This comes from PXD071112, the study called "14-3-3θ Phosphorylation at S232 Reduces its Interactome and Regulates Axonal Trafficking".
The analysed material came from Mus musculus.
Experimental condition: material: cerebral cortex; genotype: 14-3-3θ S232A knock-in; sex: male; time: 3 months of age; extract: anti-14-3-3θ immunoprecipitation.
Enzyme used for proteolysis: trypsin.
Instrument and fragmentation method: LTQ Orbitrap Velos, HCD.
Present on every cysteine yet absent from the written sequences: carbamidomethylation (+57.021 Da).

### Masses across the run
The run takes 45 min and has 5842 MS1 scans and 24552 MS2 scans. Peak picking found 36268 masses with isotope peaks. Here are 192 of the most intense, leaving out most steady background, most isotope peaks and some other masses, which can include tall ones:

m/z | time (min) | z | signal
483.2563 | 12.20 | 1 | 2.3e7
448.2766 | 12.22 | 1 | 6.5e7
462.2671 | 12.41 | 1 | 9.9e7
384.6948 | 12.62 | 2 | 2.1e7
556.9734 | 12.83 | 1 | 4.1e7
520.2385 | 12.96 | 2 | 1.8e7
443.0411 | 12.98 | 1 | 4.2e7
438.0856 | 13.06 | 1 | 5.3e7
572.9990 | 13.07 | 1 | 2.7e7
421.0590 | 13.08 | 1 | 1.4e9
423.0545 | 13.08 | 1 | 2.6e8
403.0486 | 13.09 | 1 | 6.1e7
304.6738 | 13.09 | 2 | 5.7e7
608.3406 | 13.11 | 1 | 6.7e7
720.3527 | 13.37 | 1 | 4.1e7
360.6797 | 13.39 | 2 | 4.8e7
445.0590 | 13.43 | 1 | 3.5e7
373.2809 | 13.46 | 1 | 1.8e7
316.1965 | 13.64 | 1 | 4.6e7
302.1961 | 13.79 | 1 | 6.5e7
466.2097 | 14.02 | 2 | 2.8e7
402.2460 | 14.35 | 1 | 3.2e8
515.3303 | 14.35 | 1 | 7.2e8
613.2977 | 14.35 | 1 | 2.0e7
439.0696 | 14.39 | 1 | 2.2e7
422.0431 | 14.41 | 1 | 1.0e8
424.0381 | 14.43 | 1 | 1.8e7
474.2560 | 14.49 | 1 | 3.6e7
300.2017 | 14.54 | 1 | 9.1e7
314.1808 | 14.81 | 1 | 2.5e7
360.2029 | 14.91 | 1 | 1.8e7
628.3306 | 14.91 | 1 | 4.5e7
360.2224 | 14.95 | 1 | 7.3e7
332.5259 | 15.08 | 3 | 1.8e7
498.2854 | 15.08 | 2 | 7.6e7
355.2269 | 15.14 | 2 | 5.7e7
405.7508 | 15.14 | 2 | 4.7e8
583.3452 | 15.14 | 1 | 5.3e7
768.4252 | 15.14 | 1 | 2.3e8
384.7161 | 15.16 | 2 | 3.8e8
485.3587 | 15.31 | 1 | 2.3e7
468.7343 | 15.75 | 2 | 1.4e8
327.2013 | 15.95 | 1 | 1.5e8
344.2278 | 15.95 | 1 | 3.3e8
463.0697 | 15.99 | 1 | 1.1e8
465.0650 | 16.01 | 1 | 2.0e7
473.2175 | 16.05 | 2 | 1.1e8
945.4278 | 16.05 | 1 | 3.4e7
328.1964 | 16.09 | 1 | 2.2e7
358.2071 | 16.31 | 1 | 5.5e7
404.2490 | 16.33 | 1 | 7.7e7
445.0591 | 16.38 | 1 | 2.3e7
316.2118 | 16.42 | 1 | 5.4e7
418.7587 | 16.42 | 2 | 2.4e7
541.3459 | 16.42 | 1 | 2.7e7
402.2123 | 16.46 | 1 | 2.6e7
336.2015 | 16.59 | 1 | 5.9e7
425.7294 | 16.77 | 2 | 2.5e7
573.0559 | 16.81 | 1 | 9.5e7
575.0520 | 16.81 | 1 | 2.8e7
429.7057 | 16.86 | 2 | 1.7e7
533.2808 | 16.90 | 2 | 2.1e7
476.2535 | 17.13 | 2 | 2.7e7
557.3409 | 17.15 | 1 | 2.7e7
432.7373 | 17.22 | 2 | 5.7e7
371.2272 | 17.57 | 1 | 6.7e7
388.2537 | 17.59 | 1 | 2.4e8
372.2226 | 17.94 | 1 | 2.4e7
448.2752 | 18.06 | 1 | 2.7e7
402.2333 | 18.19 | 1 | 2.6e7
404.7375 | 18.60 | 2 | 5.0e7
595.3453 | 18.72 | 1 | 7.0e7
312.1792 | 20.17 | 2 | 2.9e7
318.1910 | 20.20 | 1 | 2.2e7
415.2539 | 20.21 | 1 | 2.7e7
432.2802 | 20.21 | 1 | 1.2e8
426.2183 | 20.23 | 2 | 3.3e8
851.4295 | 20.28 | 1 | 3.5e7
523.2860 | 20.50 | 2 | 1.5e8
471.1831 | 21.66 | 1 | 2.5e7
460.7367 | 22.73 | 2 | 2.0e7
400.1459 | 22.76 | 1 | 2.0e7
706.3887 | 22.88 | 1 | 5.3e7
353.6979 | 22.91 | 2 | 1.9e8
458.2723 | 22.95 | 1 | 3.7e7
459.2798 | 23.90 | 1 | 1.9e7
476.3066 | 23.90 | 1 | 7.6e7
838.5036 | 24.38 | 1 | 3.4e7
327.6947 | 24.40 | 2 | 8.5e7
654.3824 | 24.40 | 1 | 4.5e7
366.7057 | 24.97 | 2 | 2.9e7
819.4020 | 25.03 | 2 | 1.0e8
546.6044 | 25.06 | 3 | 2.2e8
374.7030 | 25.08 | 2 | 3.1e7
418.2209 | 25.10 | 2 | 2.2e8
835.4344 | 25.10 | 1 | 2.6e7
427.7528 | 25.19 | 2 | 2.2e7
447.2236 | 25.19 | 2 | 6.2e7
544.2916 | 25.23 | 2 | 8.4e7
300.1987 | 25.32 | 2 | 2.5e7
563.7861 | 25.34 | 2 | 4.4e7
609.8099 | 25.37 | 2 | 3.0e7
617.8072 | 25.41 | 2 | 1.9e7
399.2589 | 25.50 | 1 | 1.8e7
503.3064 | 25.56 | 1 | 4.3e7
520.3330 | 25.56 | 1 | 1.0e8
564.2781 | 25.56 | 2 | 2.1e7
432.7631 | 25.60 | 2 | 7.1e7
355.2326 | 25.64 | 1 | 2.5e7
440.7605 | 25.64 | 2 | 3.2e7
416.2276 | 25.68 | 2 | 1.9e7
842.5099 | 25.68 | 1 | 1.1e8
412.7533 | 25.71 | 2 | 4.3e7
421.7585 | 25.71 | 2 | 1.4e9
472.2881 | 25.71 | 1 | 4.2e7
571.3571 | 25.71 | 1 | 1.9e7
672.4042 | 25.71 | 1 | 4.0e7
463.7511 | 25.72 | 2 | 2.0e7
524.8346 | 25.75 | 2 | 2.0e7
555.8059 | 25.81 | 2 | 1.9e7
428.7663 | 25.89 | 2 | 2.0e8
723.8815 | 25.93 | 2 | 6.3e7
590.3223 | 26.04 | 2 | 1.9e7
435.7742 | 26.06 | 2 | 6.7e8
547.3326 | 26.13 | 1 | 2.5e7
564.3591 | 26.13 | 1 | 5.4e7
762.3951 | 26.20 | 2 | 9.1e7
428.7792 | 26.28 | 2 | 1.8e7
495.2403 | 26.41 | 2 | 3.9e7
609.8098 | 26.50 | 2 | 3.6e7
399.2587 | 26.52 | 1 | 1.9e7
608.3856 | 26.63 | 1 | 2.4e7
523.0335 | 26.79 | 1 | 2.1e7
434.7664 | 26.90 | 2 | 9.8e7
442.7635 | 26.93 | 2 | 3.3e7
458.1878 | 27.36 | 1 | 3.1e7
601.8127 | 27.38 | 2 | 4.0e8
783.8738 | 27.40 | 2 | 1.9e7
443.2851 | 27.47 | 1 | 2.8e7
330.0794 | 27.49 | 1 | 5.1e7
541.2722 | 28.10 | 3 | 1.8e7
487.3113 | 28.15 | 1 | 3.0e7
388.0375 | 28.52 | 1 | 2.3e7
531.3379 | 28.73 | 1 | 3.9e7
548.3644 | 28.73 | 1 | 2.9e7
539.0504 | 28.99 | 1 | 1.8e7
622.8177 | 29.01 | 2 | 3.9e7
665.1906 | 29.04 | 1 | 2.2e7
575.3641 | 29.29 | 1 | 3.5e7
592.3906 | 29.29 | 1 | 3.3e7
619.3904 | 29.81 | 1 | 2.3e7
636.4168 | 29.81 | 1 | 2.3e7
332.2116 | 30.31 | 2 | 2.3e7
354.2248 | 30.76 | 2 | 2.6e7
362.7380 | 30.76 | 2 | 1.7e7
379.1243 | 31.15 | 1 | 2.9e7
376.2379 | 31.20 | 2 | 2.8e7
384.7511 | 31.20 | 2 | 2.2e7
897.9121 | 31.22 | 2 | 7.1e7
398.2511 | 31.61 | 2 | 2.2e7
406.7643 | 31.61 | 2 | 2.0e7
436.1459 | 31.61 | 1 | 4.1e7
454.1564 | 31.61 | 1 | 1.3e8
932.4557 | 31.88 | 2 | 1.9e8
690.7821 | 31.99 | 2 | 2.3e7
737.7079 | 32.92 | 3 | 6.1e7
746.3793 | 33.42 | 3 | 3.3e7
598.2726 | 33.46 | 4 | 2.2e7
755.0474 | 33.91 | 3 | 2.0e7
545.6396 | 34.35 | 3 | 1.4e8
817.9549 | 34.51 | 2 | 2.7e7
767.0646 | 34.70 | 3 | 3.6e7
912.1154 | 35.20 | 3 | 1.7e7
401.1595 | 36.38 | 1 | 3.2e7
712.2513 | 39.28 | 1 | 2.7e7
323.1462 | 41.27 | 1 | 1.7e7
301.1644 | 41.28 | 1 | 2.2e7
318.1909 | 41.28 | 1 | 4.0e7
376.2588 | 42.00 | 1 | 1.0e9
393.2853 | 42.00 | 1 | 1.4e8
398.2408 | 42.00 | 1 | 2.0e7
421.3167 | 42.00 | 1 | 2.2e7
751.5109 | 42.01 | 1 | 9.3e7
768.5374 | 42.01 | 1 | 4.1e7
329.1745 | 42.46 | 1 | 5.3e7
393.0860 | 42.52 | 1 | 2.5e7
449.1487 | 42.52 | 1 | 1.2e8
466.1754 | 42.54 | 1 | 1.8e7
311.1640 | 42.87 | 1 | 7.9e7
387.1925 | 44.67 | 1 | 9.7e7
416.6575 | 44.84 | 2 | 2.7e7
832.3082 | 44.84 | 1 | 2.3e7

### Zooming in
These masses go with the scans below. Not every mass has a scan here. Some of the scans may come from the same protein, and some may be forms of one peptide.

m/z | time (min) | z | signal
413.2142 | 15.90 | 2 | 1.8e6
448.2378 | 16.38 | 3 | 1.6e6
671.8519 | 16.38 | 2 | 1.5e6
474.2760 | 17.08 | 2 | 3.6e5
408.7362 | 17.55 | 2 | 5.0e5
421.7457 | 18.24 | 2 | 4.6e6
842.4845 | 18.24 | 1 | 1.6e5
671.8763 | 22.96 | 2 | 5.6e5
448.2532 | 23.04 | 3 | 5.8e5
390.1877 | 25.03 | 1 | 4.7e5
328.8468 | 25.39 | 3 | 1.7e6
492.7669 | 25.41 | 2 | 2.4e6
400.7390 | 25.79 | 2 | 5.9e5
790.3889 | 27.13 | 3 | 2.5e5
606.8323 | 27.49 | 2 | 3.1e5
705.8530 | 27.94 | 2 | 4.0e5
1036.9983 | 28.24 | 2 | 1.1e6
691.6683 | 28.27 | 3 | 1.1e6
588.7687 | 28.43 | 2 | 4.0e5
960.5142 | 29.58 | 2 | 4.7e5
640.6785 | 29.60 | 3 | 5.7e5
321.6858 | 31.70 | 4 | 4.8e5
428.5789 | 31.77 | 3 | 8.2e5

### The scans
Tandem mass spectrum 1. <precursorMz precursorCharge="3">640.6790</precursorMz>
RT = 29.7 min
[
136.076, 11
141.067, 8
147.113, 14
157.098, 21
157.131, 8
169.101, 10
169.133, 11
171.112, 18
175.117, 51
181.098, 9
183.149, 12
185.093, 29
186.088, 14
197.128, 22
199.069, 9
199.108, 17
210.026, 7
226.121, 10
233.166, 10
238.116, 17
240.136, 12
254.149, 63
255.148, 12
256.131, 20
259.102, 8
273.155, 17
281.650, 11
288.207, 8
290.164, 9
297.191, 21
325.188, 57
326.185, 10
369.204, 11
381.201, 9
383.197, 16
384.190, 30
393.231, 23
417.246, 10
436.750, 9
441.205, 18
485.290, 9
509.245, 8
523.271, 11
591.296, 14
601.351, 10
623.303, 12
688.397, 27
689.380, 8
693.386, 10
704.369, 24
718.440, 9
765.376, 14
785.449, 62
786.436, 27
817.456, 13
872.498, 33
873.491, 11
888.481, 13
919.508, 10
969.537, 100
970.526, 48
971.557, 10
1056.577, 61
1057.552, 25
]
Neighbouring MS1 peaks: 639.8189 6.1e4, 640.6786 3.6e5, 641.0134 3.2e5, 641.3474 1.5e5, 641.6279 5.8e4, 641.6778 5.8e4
Plausible peptides: {"(+26.02)-LGGAPTGQGVSPSPSAILER": "very likely, 90%"}
Source protein: SRC kinase signaling inhibitor 1 (Srcin1, Q9QWI6)
Identified fragments:
m/z 969.537: y9
m/z 254.149: b3
m/z 785.449: y7
m/z 1056.577: y10
m/z 325.188: b4
m/z 175.117: y1
m/z 872.498: y8
m/z 384.190: PTGQ internal
m/z 185.093: SP internal
m/z 688.397: y6
m/z 393.231: y7(2+)
m/z 197.128: b2
m/z 157.098: GV internal
m/z 297.191: a4
m/z 256.131: PTG internal
m/z 171.112: PT-CO internal
m/z 199.108: PT internal
m/z 186.088: GQ internal
m/z 765.376: b9
m/z 169.133: a2
m/z 226.121: GAP internal
m/z 417.246: y3
m/z 436.750: y8(2+)
m/z 181.098: PT-H2O internal

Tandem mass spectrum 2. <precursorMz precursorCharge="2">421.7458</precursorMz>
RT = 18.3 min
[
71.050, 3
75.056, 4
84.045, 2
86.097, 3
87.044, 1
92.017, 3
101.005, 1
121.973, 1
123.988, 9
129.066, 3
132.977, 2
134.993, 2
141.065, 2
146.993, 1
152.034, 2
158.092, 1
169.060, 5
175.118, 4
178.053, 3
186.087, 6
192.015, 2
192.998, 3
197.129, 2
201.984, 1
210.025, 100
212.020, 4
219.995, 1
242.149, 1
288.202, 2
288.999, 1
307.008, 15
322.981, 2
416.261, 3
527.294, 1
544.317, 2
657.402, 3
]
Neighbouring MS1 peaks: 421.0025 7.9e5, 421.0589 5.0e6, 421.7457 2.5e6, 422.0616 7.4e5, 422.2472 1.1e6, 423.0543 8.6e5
Plausible peptides: {"GQLQQLR": "near certain, 99%"}
Source protein: SRC kinase signaling inhibitor 1 (Srcin1, Q9QWI6) (or a close relative)
Identified fragments:
m/z 186.087: b2
m/z 169.060: b2-NH3
m/z 175.118: y1
m/z 86.097: L/I immonium
m/z 416.261: y3
m/z 657.402: y5
m/z 544.317: y4
m/z 288.202: y2
m/z 84.045: Q-NH3 immonium
m/z 158.092: a2
m/z 527.294: y4-NH3

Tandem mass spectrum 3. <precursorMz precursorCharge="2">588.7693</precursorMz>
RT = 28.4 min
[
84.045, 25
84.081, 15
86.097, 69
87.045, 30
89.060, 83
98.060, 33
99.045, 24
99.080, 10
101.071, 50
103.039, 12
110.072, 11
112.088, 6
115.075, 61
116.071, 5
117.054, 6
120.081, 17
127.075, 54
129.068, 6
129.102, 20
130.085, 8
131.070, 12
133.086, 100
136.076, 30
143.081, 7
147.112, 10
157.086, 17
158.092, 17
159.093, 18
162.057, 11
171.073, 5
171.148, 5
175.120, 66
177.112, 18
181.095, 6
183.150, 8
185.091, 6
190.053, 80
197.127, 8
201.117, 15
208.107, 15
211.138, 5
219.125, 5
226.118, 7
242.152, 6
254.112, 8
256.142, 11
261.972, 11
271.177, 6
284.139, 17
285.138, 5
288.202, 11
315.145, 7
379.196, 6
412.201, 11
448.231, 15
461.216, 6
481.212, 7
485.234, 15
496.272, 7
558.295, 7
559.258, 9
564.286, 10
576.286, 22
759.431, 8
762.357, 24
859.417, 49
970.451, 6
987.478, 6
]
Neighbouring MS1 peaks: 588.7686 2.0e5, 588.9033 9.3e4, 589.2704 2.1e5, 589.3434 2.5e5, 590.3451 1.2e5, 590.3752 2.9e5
Plausible peptides: {"(+42.01)-M(+15.99)QPWQCLR": "near certain, 99%"}
Source protein: SRC kinase signaling inhibitor 1 (Srcin1, Q9QWI6)
Identified fragments:
m/z 190.053: b1
m/z 86.097: L/I immonium
m/z 175.120: y1
m/z 101.071: Q immonium
m/z 859.417: y6
m/z 84.045: Q-NH3 immonium
m/z 762.357: y5
m/z 576.286: y4
m/z 159.093: W immonium
m/z 158.092: y1-NH3
m/z 448.231: y3
m/z 288.202: y2
m/z 162.057: a1
m/z 559.258: y4-NH3
m/z 254.112: b2-CH4SO
m/z 987.478: y7
m/z 271.177: y2-NH3
m/z 970.451: y7-NH3

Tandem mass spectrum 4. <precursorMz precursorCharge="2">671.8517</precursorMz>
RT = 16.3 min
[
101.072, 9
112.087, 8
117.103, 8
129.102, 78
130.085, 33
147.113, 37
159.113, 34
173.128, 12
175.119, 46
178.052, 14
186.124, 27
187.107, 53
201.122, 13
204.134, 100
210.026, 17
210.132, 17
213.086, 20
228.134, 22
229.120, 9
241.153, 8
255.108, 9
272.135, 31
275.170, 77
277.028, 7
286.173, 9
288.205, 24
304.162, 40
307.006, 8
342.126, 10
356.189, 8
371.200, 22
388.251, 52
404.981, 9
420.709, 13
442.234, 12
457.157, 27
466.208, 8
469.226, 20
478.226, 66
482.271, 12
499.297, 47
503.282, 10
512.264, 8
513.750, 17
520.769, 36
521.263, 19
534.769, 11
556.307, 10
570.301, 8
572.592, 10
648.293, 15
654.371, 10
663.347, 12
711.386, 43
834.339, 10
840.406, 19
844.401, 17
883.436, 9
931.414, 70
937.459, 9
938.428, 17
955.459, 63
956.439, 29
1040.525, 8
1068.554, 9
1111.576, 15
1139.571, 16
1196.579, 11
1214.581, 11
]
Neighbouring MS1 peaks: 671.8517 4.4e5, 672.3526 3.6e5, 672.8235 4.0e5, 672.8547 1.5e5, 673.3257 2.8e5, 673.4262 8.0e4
Plausible peptides: {"RDVKPDEDLAGK": "near certain, 99%"}
Source protein: SRC kinase signaling inhibitor 1 (Srcin1, Q9QWI6)
Identified fragments:
m/z 204.134: y2
m/z 129.102: y1-H2O
m/z 275.170: y3
m/z 478.226: b8(2+)
m/z 955.459: b8
m/z 187.107: y2-NH3
m/z 388.251: y4
m/z 499.297: b4
m/z 711.386: b6
m/z 147.113: y1
m/z 130.085: y1-NH3
m/z 272.135: b2
m/z 457.157: PDED internal
m/z 186.124: y2-H2O
m/z 371.200: b3
m/z 213.086: PD internal
m/z 469.226: b8-H2O(2+)
m/z 840.406: b7
m/z 844.401: y8
m/z 938.428: b8-NH3
m/z 1139.571: b10
m/z 1111.576: a10
m/z 420.709: b7(2+)
m/z 201.122: DL-CO internal
m/z 663.347: parent-NH3(2+)
m/z 482.271: b4-NH3
m/z 1196.579: b11
m/z 534.769: b9(2+)
m/z 342.126: PDE internal
m/z 503.282: y5
m/z 255.108: b2-NH3
m/z 229.120: DL internal
m/z 356.189: b6(2+)
m/z 112.087: R-NH3 immonium

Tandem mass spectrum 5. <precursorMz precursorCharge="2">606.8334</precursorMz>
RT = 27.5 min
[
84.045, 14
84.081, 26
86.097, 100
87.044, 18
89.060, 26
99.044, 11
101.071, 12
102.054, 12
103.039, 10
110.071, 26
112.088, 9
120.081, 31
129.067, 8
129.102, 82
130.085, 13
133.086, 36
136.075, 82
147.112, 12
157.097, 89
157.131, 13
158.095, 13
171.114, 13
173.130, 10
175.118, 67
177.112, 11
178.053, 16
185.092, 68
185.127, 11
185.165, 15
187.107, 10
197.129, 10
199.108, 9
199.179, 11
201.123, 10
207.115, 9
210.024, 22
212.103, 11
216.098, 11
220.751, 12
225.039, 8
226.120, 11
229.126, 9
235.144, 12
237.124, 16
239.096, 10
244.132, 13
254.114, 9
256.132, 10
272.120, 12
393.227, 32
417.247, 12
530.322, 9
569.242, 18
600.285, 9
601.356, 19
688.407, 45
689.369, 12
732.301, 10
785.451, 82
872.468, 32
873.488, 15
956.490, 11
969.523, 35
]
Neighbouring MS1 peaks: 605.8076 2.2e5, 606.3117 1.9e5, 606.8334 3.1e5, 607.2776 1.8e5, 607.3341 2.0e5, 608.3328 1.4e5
Against scan 1, the neutral mass is about 707.36 Da lighter. Shared peaks include scan 1's y1, y3, y6, y7, y7(2+) and y9.
Plausible peptides: {"GVSPSPSAILER": "near certain, 99%"}
Source protein: SRC kinase signaling inhibitor 1 (Srcin1, Q9QWI6)
Identified fragments:
m/z 86.097: L/I immonium
m/z 157.097: b2
m/z 129.102: a2
m/z 785.451: y7
m/z 185.092: SP internal
m/z 175.118: y1
m/z 688.407: y6
m/z 969.523: y9
m/z 393.227: y7(2+)
m/z 872.468: y8
m/z 601.356: y5
m/z 84.045: E-H2O immonium
m/z 158.095: y1-NH3
m/z 244.132: b3
m/z 417.247: y3
m/z 102.054: E immonium
m/z 185.127: AI internal
m/z 226.120: b3-H2O
m/z 187.107: VS internal
m/z 530.322: y4

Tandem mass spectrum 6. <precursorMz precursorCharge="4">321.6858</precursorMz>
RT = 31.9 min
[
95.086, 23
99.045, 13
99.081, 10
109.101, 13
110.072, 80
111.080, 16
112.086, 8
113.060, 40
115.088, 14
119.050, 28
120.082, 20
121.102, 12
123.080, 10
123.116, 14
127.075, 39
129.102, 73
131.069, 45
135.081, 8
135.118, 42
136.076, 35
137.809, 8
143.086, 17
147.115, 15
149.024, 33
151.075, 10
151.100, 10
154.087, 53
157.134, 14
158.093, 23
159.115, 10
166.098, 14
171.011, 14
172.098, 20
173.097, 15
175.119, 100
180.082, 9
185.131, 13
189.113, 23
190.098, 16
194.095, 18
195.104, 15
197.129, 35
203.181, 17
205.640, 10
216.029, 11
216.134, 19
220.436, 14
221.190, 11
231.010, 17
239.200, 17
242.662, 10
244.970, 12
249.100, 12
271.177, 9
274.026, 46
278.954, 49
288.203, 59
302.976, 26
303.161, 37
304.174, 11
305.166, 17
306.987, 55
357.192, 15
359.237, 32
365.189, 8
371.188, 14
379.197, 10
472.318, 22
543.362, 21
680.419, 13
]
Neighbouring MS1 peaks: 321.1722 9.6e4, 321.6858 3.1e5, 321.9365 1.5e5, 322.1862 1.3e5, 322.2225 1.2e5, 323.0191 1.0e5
Plausible peptides: {"SKYPQHALALR": "near certain, 99%"}
Source protein: SRC kinase signaling inhibitor 1 (Srcin1, Q9QWI6)
Identified fragments:
m/z 175.119: y1
m/z 110.072: H immonium
m/z 288.203: y2
m/z 136.076: Y immonium
m/z 359.237: y3
m/z 158.093: y1-NH3
m/z 472.318: y4
m/z 543.362: y5
m/z 216.134: b2
m/z 371.188: b6(2+)
m/z 680.419: y6
m/z 379.197: b3
m/z 271.177: y2-NH3
m/z 112.086: R-NH3 immonium

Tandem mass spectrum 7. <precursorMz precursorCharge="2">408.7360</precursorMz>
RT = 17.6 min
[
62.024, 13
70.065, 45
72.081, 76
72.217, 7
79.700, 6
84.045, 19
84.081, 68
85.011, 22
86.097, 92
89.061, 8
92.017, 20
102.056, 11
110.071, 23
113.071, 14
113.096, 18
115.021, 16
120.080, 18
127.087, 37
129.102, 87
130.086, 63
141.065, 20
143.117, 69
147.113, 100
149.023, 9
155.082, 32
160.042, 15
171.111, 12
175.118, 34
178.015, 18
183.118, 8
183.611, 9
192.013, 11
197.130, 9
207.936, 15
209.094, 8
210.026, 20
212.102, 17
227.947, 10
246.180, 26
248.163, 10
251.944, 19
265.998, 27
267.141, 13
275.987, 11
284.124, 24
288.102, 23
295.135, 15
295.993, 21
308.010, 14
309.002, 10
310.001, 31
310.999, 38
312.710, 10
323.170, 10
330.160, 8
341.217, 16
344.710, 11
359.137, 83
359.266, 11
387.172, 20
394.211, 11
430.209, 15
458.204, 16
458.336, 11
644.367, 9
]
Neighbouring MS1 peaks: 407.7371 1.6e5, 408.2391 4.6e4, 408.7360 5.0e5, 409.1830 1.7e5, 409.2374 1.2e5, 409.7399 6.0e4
Plausible peptides: {"(+26.02)-AGGM(+15.99)VLVK": "very likely, 90%"}
Source protein: SRC kinase signaling inhibitor 1 (Srcin1, Q9QWI6)
Identified fragments:
m/z 147.113: y1
m/z 86.097: L/I immonium
m/z 129.102: y1-H2O
m/z 359.137: b4
m/z 72.081: V immonium
m/z 84.081: K-NH3 immonium
m/z 130.086: y1-NH3
m/z 70.065: a1
m/z 127.087: a2
m/z 155.082: b2
m/z 246.180: y2
m/z 212.102: b3
m/z 458.204: b5
m/z 430.209: a5
m/z 359.266: y3
m/z 458.336: y4

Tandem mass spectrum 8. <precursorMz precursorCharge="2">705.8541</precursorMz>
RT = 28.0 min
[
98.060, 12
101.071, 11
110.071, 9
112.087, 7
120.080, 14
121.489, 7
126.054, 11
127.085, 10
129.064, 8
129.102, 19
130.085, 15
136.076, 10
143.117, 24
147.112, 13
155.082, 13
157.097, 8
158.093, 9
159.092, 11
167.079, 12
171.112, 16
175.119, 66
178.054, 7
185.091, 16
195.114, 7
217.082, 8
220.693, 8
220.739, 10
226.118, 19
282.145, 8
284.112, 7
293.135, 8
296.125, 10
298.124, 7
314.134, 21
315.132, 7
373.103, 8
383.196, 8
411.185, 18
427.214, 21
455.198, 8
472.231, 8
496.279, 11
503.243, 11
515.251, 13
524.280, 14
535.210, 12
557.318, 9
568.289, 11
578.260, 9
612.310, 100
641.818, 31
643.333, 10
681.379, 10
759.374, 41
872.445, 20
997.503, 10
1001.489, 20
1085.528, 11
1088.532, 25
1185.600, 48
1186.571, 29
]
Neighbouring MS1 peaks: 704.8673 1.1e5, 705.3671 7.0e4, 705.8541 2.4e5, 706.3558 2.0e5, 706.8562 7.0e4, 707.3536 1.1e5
Plausible peptides: {"GAPPSELFPGPGER": "near certain, 99%"}
Source protein: SRC kinase signaling inhibitor 1 (Srcin1, Q9QWI6)
Identified fragments:
m/z 612.310: y6
m/z 175.119: y1
m/z 1185.600: y11
m/z 759.374: y7
m/z 641.818: y12(2+)
m/z 1088.532: y10
m/z 314.134: PSE internal
m/z 427.214: PSEL internal
m/z 1001.489: y9
m/z 872.445: y8
m/z 226.118: b3
m/z 411.185: PPSE internal
m/z 185.091: PS internal
m/z 120.080: F immonium
m/z 155.082: PG internal
m/z 515.251: y5
m/z 167.079: PS-H2O internal
m/z 101.071: a2
m/z 127.085: PG-CO internal
m/z 296.125: PSE-H2O internal
m/z 158.093: y1-NH3
m/z 129.064: b2
m/z 157.097: PS-CO internal
m/z 282.145: PPS internal
m/z 217.082: SE internal
m/z 195.114: PP internal
m/z 112.087: R-NH3 immonium

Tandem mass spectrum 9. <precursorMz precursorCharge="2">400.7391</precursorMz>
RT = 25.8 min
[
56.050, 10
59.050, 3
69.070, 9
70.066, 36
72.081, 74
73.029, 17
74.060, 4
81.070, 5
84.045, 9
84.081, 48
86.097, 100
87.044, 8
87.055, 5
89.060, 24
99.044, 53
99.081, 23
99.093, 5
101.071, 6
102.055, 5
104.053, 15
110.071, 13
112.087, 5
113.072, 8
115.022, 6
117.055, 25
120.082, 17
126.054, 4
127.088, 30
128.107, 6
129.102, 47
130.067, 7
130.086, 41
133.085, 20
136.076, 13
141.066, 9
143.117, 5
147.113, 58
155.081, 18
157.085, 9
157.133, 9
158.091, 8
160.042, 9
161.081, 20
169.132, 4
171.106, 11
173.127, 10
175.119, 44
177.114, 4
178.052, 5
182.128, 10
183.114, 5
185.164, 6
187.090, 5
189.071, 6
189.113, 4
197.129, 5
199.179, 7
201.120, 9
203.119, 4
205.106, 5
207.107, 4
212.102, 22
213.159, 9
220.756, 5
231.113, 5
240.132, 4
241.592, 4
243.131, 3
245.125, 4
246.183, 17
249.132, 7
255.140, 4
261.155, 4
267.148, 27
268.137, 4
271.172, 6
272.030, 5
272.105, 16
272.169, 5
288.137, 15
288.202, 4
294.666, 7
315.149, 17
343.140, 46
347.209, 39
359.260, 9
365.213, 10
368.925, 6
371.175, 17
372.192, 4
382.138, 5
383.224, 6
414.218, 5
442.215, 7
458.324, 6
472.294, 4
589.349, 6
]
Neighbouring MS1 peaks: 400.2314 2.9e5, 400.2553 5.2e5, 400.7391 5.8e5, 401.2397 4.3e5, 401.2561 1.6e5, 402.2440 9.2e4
Compared with scan 7, this peptide measures about 15.99 Da lighter. The peaks in common include that scan's b2, b3, y1, y2 and y3. Moved by the same mass: scan 7's b4 to 343.140, b5 to 442.215.
Plausible peptides: {"(+26.02)-AGGMVLVK": "very likely, 90%"}
Source protein: SRC kinase signaling inhibitor 1 (Srcin1, Q9QWI6)
Identified fragments:
m/z 86.097: L/I immonium
m/z 72.081: V immonium
m/z 147.113: y1
m/z 84.081: K-NH3 immonium
m/z 129.102: y1-H2O
m/z 343.140: b4
m/z 130.086: y1-NH3
m/z 70.066: a1
m/z 127.088: a2
m/z 212.102: b3
m/z 155.081: b2
m/z 315.149: a4
m/z 246.183: y2
m/z 288.137: GMV internal
m/z 104.053: M immonium
m/z 359.260: y3
m/z 442.215: b5
m/z 414.218: a5

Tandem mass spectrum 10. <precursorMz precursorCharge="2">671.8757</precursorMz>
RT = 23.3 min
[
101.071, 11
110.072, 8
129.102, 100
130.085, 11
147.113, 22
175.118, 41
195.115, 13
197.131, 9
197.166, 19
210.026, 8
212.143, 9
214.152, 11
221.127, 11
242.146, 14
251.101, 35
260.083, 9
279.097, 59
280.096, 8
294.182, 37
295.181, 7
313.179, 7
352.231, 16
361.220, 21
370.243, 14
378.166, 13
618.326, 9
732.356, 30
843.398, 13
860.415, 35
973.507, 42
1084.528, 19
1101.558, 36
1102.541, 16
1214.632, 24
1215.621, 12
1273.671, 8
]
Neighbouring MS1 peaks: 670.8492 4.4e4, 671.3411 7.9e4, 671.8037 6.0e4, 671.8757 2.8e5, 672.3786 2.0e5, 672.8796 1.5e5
Plausible peptides: {"KLQLQNQESVR": "near certain, 99%"}
Source protein: a variant or close relative of SRC kinase signaling inhibitor 1 (Srcin1, Q9QWI6)
Identified fragments:
m/z 973.507: y8
m/z 175.118: y1
m/z 1101.558: y9
m/z 860.415: y7
m/z 732.356: y6
m/z 1214.632: y10
m/z 361.220: y3
m/z 1084.528: y9-NH3
m/z 352.231: b3-H2O
m/z 370.243: b3
m/z 843.398: y7-NH3
m/z 101.071: Q immonium
m/z 618.326: y5

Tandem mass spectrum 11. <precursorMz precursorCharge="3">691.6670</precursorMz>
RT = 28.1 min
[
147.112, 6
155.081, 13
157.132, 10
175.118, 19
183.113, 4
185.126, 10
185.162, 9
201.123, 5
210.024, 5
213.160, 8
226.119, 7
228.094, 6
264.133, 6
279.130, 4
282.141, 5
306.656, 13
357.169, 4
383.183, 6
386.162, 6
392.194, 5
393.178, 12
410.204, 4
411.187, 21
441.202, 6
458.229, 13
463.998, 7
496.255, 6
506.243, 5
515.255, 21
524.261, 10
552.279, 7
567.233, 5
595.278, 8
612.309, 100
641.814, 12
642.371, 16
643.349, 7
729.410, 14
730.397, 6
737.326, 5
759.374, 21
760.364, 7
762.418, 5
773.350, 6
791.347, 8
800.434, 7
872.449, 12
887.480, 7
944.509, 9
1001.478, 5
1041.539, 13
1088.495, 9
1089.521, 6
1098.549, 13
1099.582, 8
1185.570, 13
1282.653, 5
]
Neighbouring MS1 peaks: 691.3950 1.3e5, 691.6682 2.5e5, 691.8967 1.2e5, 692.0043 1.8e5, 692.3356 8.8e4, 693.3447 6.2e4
Against scan 8, this peptide measures about 662.29 Da heavier. Shared peaks include scan 8's y1, y5, y6, y7, y8, y9 and y12(2+). Moved by the same mass: scan 8's b2 to 791.347 (b10 here).
Plausible peptides: {"STGSASTAGAPPSELFPGPGER": "very likely, 90%"}
Source protein: SRC kinase signaling inhibitor 1 (Srcin1, Q9QWI6)
Identified fragments:
m/z 612.309: y6
m/z 759.374: y7
m/z 411.187: PPSE internal
m/z 515.255: y5
m/z 175.118: y1
m/z 155.081: PG internal
m/z 458.229: y4
m/z 1185.570: y11
m/z 306.656: y6(2+)
m/z 872.449: y8
m/z 641.814: y12(2+)
m/z 791.347: b10
m/z 595.278: y6-NH3
m/z 226.119: GAP internal
m/z 773.350: b10-H2O
m/z 228.094: b3-H2O
m/z 264.133: PPS-H2O internal
m/z 441.202: y4-NH3
m/z 386.162: b5-H2O
m/z 1282.653: y12
m/z 1001.478: y9
m/z 282.141: PPS internal

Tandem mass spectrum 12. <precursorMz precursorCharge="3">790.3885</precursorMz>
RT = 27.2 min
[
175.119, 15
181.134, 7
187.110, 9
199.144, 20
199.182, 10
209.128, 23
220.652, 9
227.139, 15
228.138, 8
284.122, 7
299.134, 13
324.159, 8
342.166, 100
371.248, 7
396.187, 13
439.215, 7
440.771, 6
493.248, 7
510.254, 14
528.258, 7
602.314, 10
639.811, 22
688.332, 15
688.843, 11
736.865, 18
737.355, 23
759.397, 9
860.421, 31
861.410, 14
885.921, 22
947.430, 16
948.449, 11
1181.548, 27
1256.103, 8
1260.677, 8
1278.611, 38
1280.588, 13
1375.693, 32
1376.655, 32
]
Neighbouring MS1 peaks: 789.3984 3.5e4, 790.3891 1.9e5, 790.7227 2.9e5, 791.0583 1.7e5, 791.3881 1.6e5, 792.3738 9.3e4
Plausible peptides: {"(+42.01)-LADVSAPSGGPPPPHSPYSGPPSR": "toss-up, 40%"}
Source protein: SRC kinase signaling inhibitor 1 (Srcin1, Q9QWI6), if the peptide is right
Identified fragments:
m/z 342.166: b3
m/z 1278.611: y12
m/z 1375.693: y13
m/z 860.421: y8
m/z 1181.548: y11
m/z 209.128: b2-H2O
m/z 885.921: y18(2+)
m/z 639.811: y12(2+)
m/z 199.144: a2
m/z 736.865: y14(2+)
m/z 688.332: y13(2+)
m/z 227.139: b2
m/z 175.119: y1
m/z 510.254: b5-H2O
m/z 396.187: PSGGP internal
m/z 299.134: PSGG internal
m/z 948.449: b20-H2O(2+)
m/z 324.159: b3-H2O
m/z 528.258: b5

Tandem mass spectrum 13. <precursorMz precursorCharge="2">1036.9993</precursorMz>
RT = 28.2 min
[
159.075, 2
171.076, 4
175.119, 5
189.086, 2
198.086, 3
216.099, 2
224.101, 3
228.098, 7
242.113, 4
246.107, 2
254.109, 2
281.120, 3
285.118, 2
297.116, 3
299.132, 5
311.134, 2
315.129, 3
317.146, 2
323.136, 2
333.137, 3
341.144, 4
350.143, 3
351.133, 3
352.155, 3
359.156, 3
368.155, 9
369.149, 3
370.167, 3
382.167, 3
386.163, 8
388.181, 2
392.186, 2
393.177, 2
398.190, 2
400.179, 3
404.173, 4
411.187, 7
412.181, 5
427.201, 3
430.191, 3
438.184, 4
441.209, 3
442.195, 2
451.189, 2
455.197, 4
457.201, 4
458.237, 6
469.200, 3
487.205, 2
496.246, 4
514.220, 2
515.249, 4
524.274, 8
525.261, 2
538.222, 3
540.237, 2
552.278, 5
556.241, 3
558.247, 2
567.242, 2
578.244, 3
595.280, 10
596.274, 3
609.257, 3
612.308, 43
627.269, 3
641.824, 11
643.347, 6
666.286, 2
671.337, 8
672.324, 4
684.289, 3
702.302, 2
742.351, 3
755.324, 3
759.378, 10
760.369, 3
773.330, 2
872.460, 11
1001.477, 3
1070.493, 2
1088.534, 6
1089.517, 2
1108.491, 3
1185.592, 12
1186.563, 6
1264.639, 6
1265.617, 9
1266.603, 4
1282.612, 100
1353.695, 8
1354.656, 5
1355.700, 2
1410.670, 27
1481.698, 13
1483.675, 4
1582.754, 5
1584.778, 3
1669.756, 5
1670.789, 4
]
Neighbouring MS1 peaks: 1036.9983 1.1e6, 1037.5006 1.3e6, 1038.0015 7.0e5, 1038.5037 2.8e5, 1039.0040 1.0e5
The same neutral mass as scan 11, in a different charge state and at about the same time. The peaks in common include that scan's y1, y4, y5, y6, y7, y8, y11 and y12(2+).
Plausible peptides: {"STGSASTAGAPPSELFPGPGER": "near certain, 99%"}
Source protein: SRC kinase signaling inhibitor 1 (Srcin1, Q9QWI6)
Identified fragments:
m/z 612.308: y6
m/z 1185.592: y11
m/z 872.460: y8
m/z 641.824: y12(2+)
m/z 759.378: y7
m/z 595.280: y6-NH3
m/z 1265.617: y12-NH3
m/z 386.163: b5-H2O
m/z 1353.695: y13
m/z 671.337: PPSELF internal
m/z 524.274: PPSEL internal
m/z 411.187: PPSE internal
m/z 228.098: b3-H2O
m/z 1088.534: y10
m/z 1264.639: y12-H2O
m/z 458.237: y4
m/z 175.119: y1
m/z 341.144: GPGE internal
m/z 404.173: b5
m/z 515.249: y5
m/z 171.076: b2-H2O
m/z 198.086: GSA-H2O internal
m/z 441.209: y4-NH3
m/z 315.129: b4-H2O
m/z 333.137: b4
m/z 742.351: y7-NH3
m/z 317.146: TGSA internal
m/z 773.330: b10-H2O
m/z 702.302: b9-H2O
m/z 189.086: b2
m/z 246.107: b3
m/z 216.099: GSA internal

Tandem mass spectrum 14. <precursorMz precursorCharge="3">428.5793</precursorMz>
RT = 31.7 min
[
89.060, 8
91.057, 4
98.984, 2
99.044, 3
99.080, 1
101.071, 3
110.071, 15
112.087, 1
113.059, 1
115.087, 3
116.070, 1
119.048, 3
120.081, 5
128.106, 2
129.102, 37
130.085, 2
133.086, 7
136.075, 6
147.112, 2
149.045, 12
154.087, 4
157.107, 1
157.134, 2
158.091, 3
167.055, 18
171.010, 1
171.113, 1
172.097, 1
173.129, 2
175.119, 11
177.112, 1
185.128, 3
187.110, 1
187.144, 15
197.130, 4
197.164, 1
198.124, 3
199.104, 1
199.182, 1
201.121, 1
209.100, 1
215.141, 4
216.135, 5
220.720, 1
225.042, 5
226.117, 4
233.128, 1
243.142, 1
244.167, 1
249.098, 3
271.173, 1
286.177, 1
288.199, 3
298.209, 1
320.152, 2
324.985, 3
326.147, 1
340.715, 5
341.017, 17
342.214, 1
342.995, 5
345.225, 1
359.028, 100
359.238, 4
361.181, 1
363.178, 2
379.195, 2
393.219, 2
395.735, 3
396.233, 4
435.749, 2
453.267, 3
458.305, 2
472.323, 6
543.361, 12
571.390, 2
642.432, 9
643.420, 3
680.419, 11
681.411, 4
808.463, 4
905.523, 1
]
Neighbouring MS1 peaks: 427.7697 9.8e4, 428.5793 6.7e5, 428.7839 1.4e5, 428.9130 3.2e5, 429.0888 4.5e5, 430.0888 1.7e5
Same neutral mass as scan 6, at another charge and at about the same time. Shared peaks include that scan's b2, b3, y1, y2, y3, y4, y5 and y6.
Plausible peptides: {"SKYPQHALALR": "near certain, 99%"}
Source protein: SRC kinase signaling inhibitor 1 (Srcin1, Q9QWI6)
Identified fragments:
m/z 110.071: H immonium
m/z 543.361: y5
m/z 680.419: y6
m/z 175.119: y1
m/z 136.075: Y immonium
m/z 472.323: y4
m/z 216.135: b2
m/z 340.715: y6(2+)
m/z 359.238: y3
m/z 396.233: y7-NH3(2+)
m/z 101.071: Q immonium
m/z 453.267: y8(2+)
m/z 198.124: b2-H2O
m/z 158.091: y1-NH3
m/z 288.199: y2
m/z 379.195: b3
m/z 363.178: PQH internal
m/z 271.173: y2-NH3
m/z 905.523: y8
m/z 157.107: y1-H2O
m/z 112.087: R-NH3 immonium
m/z 361.181: b3-H2O
m/z 342.214: y3-NH3
m/z 199.104: b2-NH3

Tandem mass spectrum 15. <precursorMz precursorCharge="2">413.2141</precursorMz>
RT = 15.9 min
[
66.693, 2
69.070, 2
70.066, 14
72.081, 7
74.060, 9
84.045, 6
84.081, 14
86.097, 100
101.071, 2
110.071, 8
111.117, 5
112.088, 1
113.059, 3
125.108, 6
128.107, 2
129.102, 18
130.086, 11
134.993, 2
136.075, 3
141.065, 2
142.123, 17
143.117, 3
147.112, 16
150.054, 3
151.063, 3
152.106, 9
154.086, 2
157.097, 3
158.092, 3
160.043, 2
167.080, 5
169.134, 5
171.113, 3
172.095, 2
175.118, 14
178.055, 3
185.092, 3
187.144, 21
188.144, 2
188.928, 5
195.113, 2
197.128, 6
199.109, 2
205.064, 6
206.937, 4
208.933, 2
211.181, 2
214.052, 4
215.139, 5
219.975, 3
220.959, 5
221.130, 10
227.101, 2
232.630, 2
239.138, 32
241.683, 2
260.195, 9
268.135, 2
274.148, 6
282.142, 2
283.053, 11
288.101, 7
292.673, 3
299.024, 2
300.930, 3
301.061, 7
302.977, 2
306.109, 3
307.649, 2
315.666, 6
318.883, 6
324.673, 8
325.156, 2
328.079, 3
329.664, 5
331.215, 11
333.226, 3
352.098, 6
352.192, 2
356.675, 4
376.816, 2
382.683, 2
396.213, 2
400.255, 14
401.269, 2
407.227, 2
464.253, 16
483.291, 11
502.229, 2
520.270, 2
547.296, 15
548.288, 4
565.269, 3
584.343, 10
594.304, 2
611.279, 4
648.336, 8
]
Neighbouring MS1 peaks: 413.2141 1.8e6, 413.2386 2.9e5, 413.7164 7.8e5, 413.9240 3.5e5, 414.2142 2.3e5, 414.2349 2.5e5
Plausible peptides: {"LTM(+15.99)GM(+15.99)LK": "near certain, 99%"}
Source protein: SRC kinase signaling inhibitor 1 (Srcin1, Q9QWI6)
Identified fragments:
m/z 86.097: L/I immonium
m/z 187.144: a2
m/z 129.102: y1-H2O
m/z 147.112: y1
m/z 464.253: y4
m/z 400.255: y4-CH4SO
m/z 84.081: K-NH3 immonium
m/z 130.086: y1-NH3
m/z 74.060: T immonium
m/z 260.195: y2
m/z 648.336: y6-CH4SO
m/z 324.673: y6-CH4SO(2+)
m/z 288.101: TM(+15.99)G-H2O internal
m/z 197.128: b2-H2O
m/z 352.098: M(+15.99)GM(+15.99) internal
m/z 215.139: b2
m/z 611.279: y5
m/z 356.675: y6(2+)
m/z 306.109: TM(+15.99)G internal
m/z 232.630: y4(2+)
m/z 502.229: b5-CH4SO
m/z 407.227: y3

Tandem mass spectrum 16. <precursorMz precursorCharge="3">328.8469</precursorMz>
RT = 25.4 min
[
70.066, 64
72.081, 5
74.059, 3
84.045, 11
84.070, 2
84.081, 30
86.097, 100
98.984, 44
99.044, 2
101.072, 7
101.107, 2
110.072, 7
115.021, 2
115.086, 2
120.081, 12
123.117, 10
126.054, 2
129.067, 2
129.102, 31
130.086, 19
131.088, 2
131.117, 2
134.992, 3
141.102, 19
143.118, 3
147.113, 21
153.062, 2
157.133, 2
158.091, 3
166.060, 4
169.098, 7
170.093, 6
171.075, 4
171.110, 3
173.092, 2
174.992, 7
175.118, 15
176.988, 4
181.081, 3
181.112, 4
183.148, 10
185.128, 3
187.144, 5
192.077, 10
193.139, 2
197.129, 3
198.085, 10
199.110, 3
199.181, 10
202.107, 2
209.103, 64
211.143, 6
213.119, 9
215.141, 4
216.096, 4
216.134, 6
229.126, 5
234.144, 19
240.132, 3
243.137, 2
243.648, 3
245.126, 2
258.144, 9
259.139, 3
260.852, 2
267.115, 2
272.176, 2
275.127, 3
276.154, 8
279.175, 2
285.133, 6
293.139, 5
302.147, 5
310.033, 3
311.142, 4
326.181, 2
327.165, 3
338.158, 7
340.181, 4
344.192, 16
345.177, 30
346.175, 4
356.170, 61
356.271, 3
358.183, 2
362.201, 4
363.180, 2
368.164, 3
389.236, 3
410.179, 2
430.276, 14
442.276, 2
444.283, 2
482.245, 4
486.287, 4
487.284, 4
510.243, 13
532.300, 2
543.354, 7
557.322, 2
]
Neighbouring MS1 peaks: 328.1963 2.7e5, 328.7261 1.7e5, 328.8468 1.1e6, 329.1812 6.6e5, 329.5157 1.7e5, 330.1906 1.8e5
Plausible peptides: {"AHFPGLQSK": "near certain, 99%"}
Source protein: SRC kinase signaling inhibitor 1 (Srcin1, Q9QWI6)
Identified fragments:
m/z 86.097: L/I immonium
m/z 70.066: P immonium
m/z 209.103: b2
m/z 356.170: b3
m/z 129.102: y1-H2O
m/z 345.177: y3-NH3
m/z 84.081: K-NH3 immonium
m/z 147.113: y1
m/z 130.086: y1-NH3
m/z 234.144: y2
m/z 344.192: y3-H2O
m/z 510.243: b5
m/z 120.081: F immonium
m/z 84.045: Q-NH3 immonium
m/z 198.085: QS-H2O internal
m/z 258.144: y5-NH3(2+)
m/z 110.072: H immonium
m/z 338.158: b3-H2O
m/z 101.072: Q immonium
m/z 216.134: y2-H2O
m/z 285.133: HF internal
m/z 302.147: FPG internal
m/z 362.201: y3
m/z 216.096: QS internal
m/z 482.245: a5
m/z 143.118: GL-CO internal
m/z 74.059: y1(2+)
m/z 171.110: GL internal
m/z 173.092: y3-NH3(2+)
m/z 131.088: y1-NH3+i
m/z 101.107: K immonium
m/z 532.300: y5
m/z 245.126: FP internal

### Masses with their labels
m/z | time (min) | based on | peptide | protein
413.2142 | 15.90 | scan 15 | LTM(+15.99)GM(+15.99)LK | Srcin1
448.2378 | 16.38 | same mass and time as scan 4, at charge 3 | RDVKPDEDLAGK | Srcin1
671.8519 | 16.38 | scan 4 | RDVKPDEDLAGK | Srcin1
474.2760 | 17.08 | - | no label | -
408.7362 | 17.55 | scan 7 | (+26.02)-AGGM(+15.99)VLVK | Srcin1
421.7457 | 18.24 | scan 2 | GQLQQLR | Srcin1 (or a close relative)
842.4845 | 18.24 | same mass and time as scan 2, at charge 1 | GQLQQLR | Srcin1 (or a close relative)
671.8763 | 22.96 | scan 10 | KLQLQNQESVR | a variant or close relative of Srcin1
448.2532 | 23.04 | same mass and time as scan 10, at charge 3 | KLQLQNQESVR | a variant or close relative of Srcin1
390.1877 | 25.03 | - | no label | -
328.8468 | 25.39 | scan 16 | AHFPGLQSK | Srcin1
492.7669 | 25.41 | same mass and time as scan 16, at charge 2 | AHFPGLQSK | Srcin1
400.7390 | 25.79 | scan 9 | (+26.02)-AGGMVLVK | Srcin1
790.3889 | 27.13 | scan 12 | (+42.01)-LADVSAPSGGPPPPHSPYSGPPSR (only a guess) | Srcin1, if the peptide is right
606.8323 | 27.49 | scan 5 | GVSPSPSAILER | Srcin1
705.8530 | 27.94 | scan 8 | GAPPSELFPGPGER | Srcin1
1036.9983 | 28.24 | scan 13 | STGSASTAGAPPSELFPGPGER | Srcin1
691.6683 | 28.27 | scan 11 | STGSASTAGAPPSELFPGPGER | Srcin1
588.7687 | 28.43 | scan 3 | (+42.01)-M(+15.99)QPWQCLR | Srcin1
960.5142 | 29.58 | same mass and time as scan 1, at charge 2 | (+26.02)-LGGAPTGQGVSPSPSAILER | Srcin1
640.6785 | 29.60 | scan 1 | (+26.02)-LGGAPTGQGVSPSPSAILER | Srcin1
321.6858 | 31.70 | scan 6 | SKYPQHALALR | Srcin1
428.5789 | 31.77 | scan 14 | SKYPQHALALR | Srcin1

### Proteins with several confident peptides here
- Scans 1, 2, 3, 4, 5, 6, 7, 8, 9, 10, 11, 13, 14, 15 and 16: 12 peptides of SRC kinase signaling inhibitor 1 (Srcin1, Q9QWI6) or of its close relatives. Scan 12 may belong here too.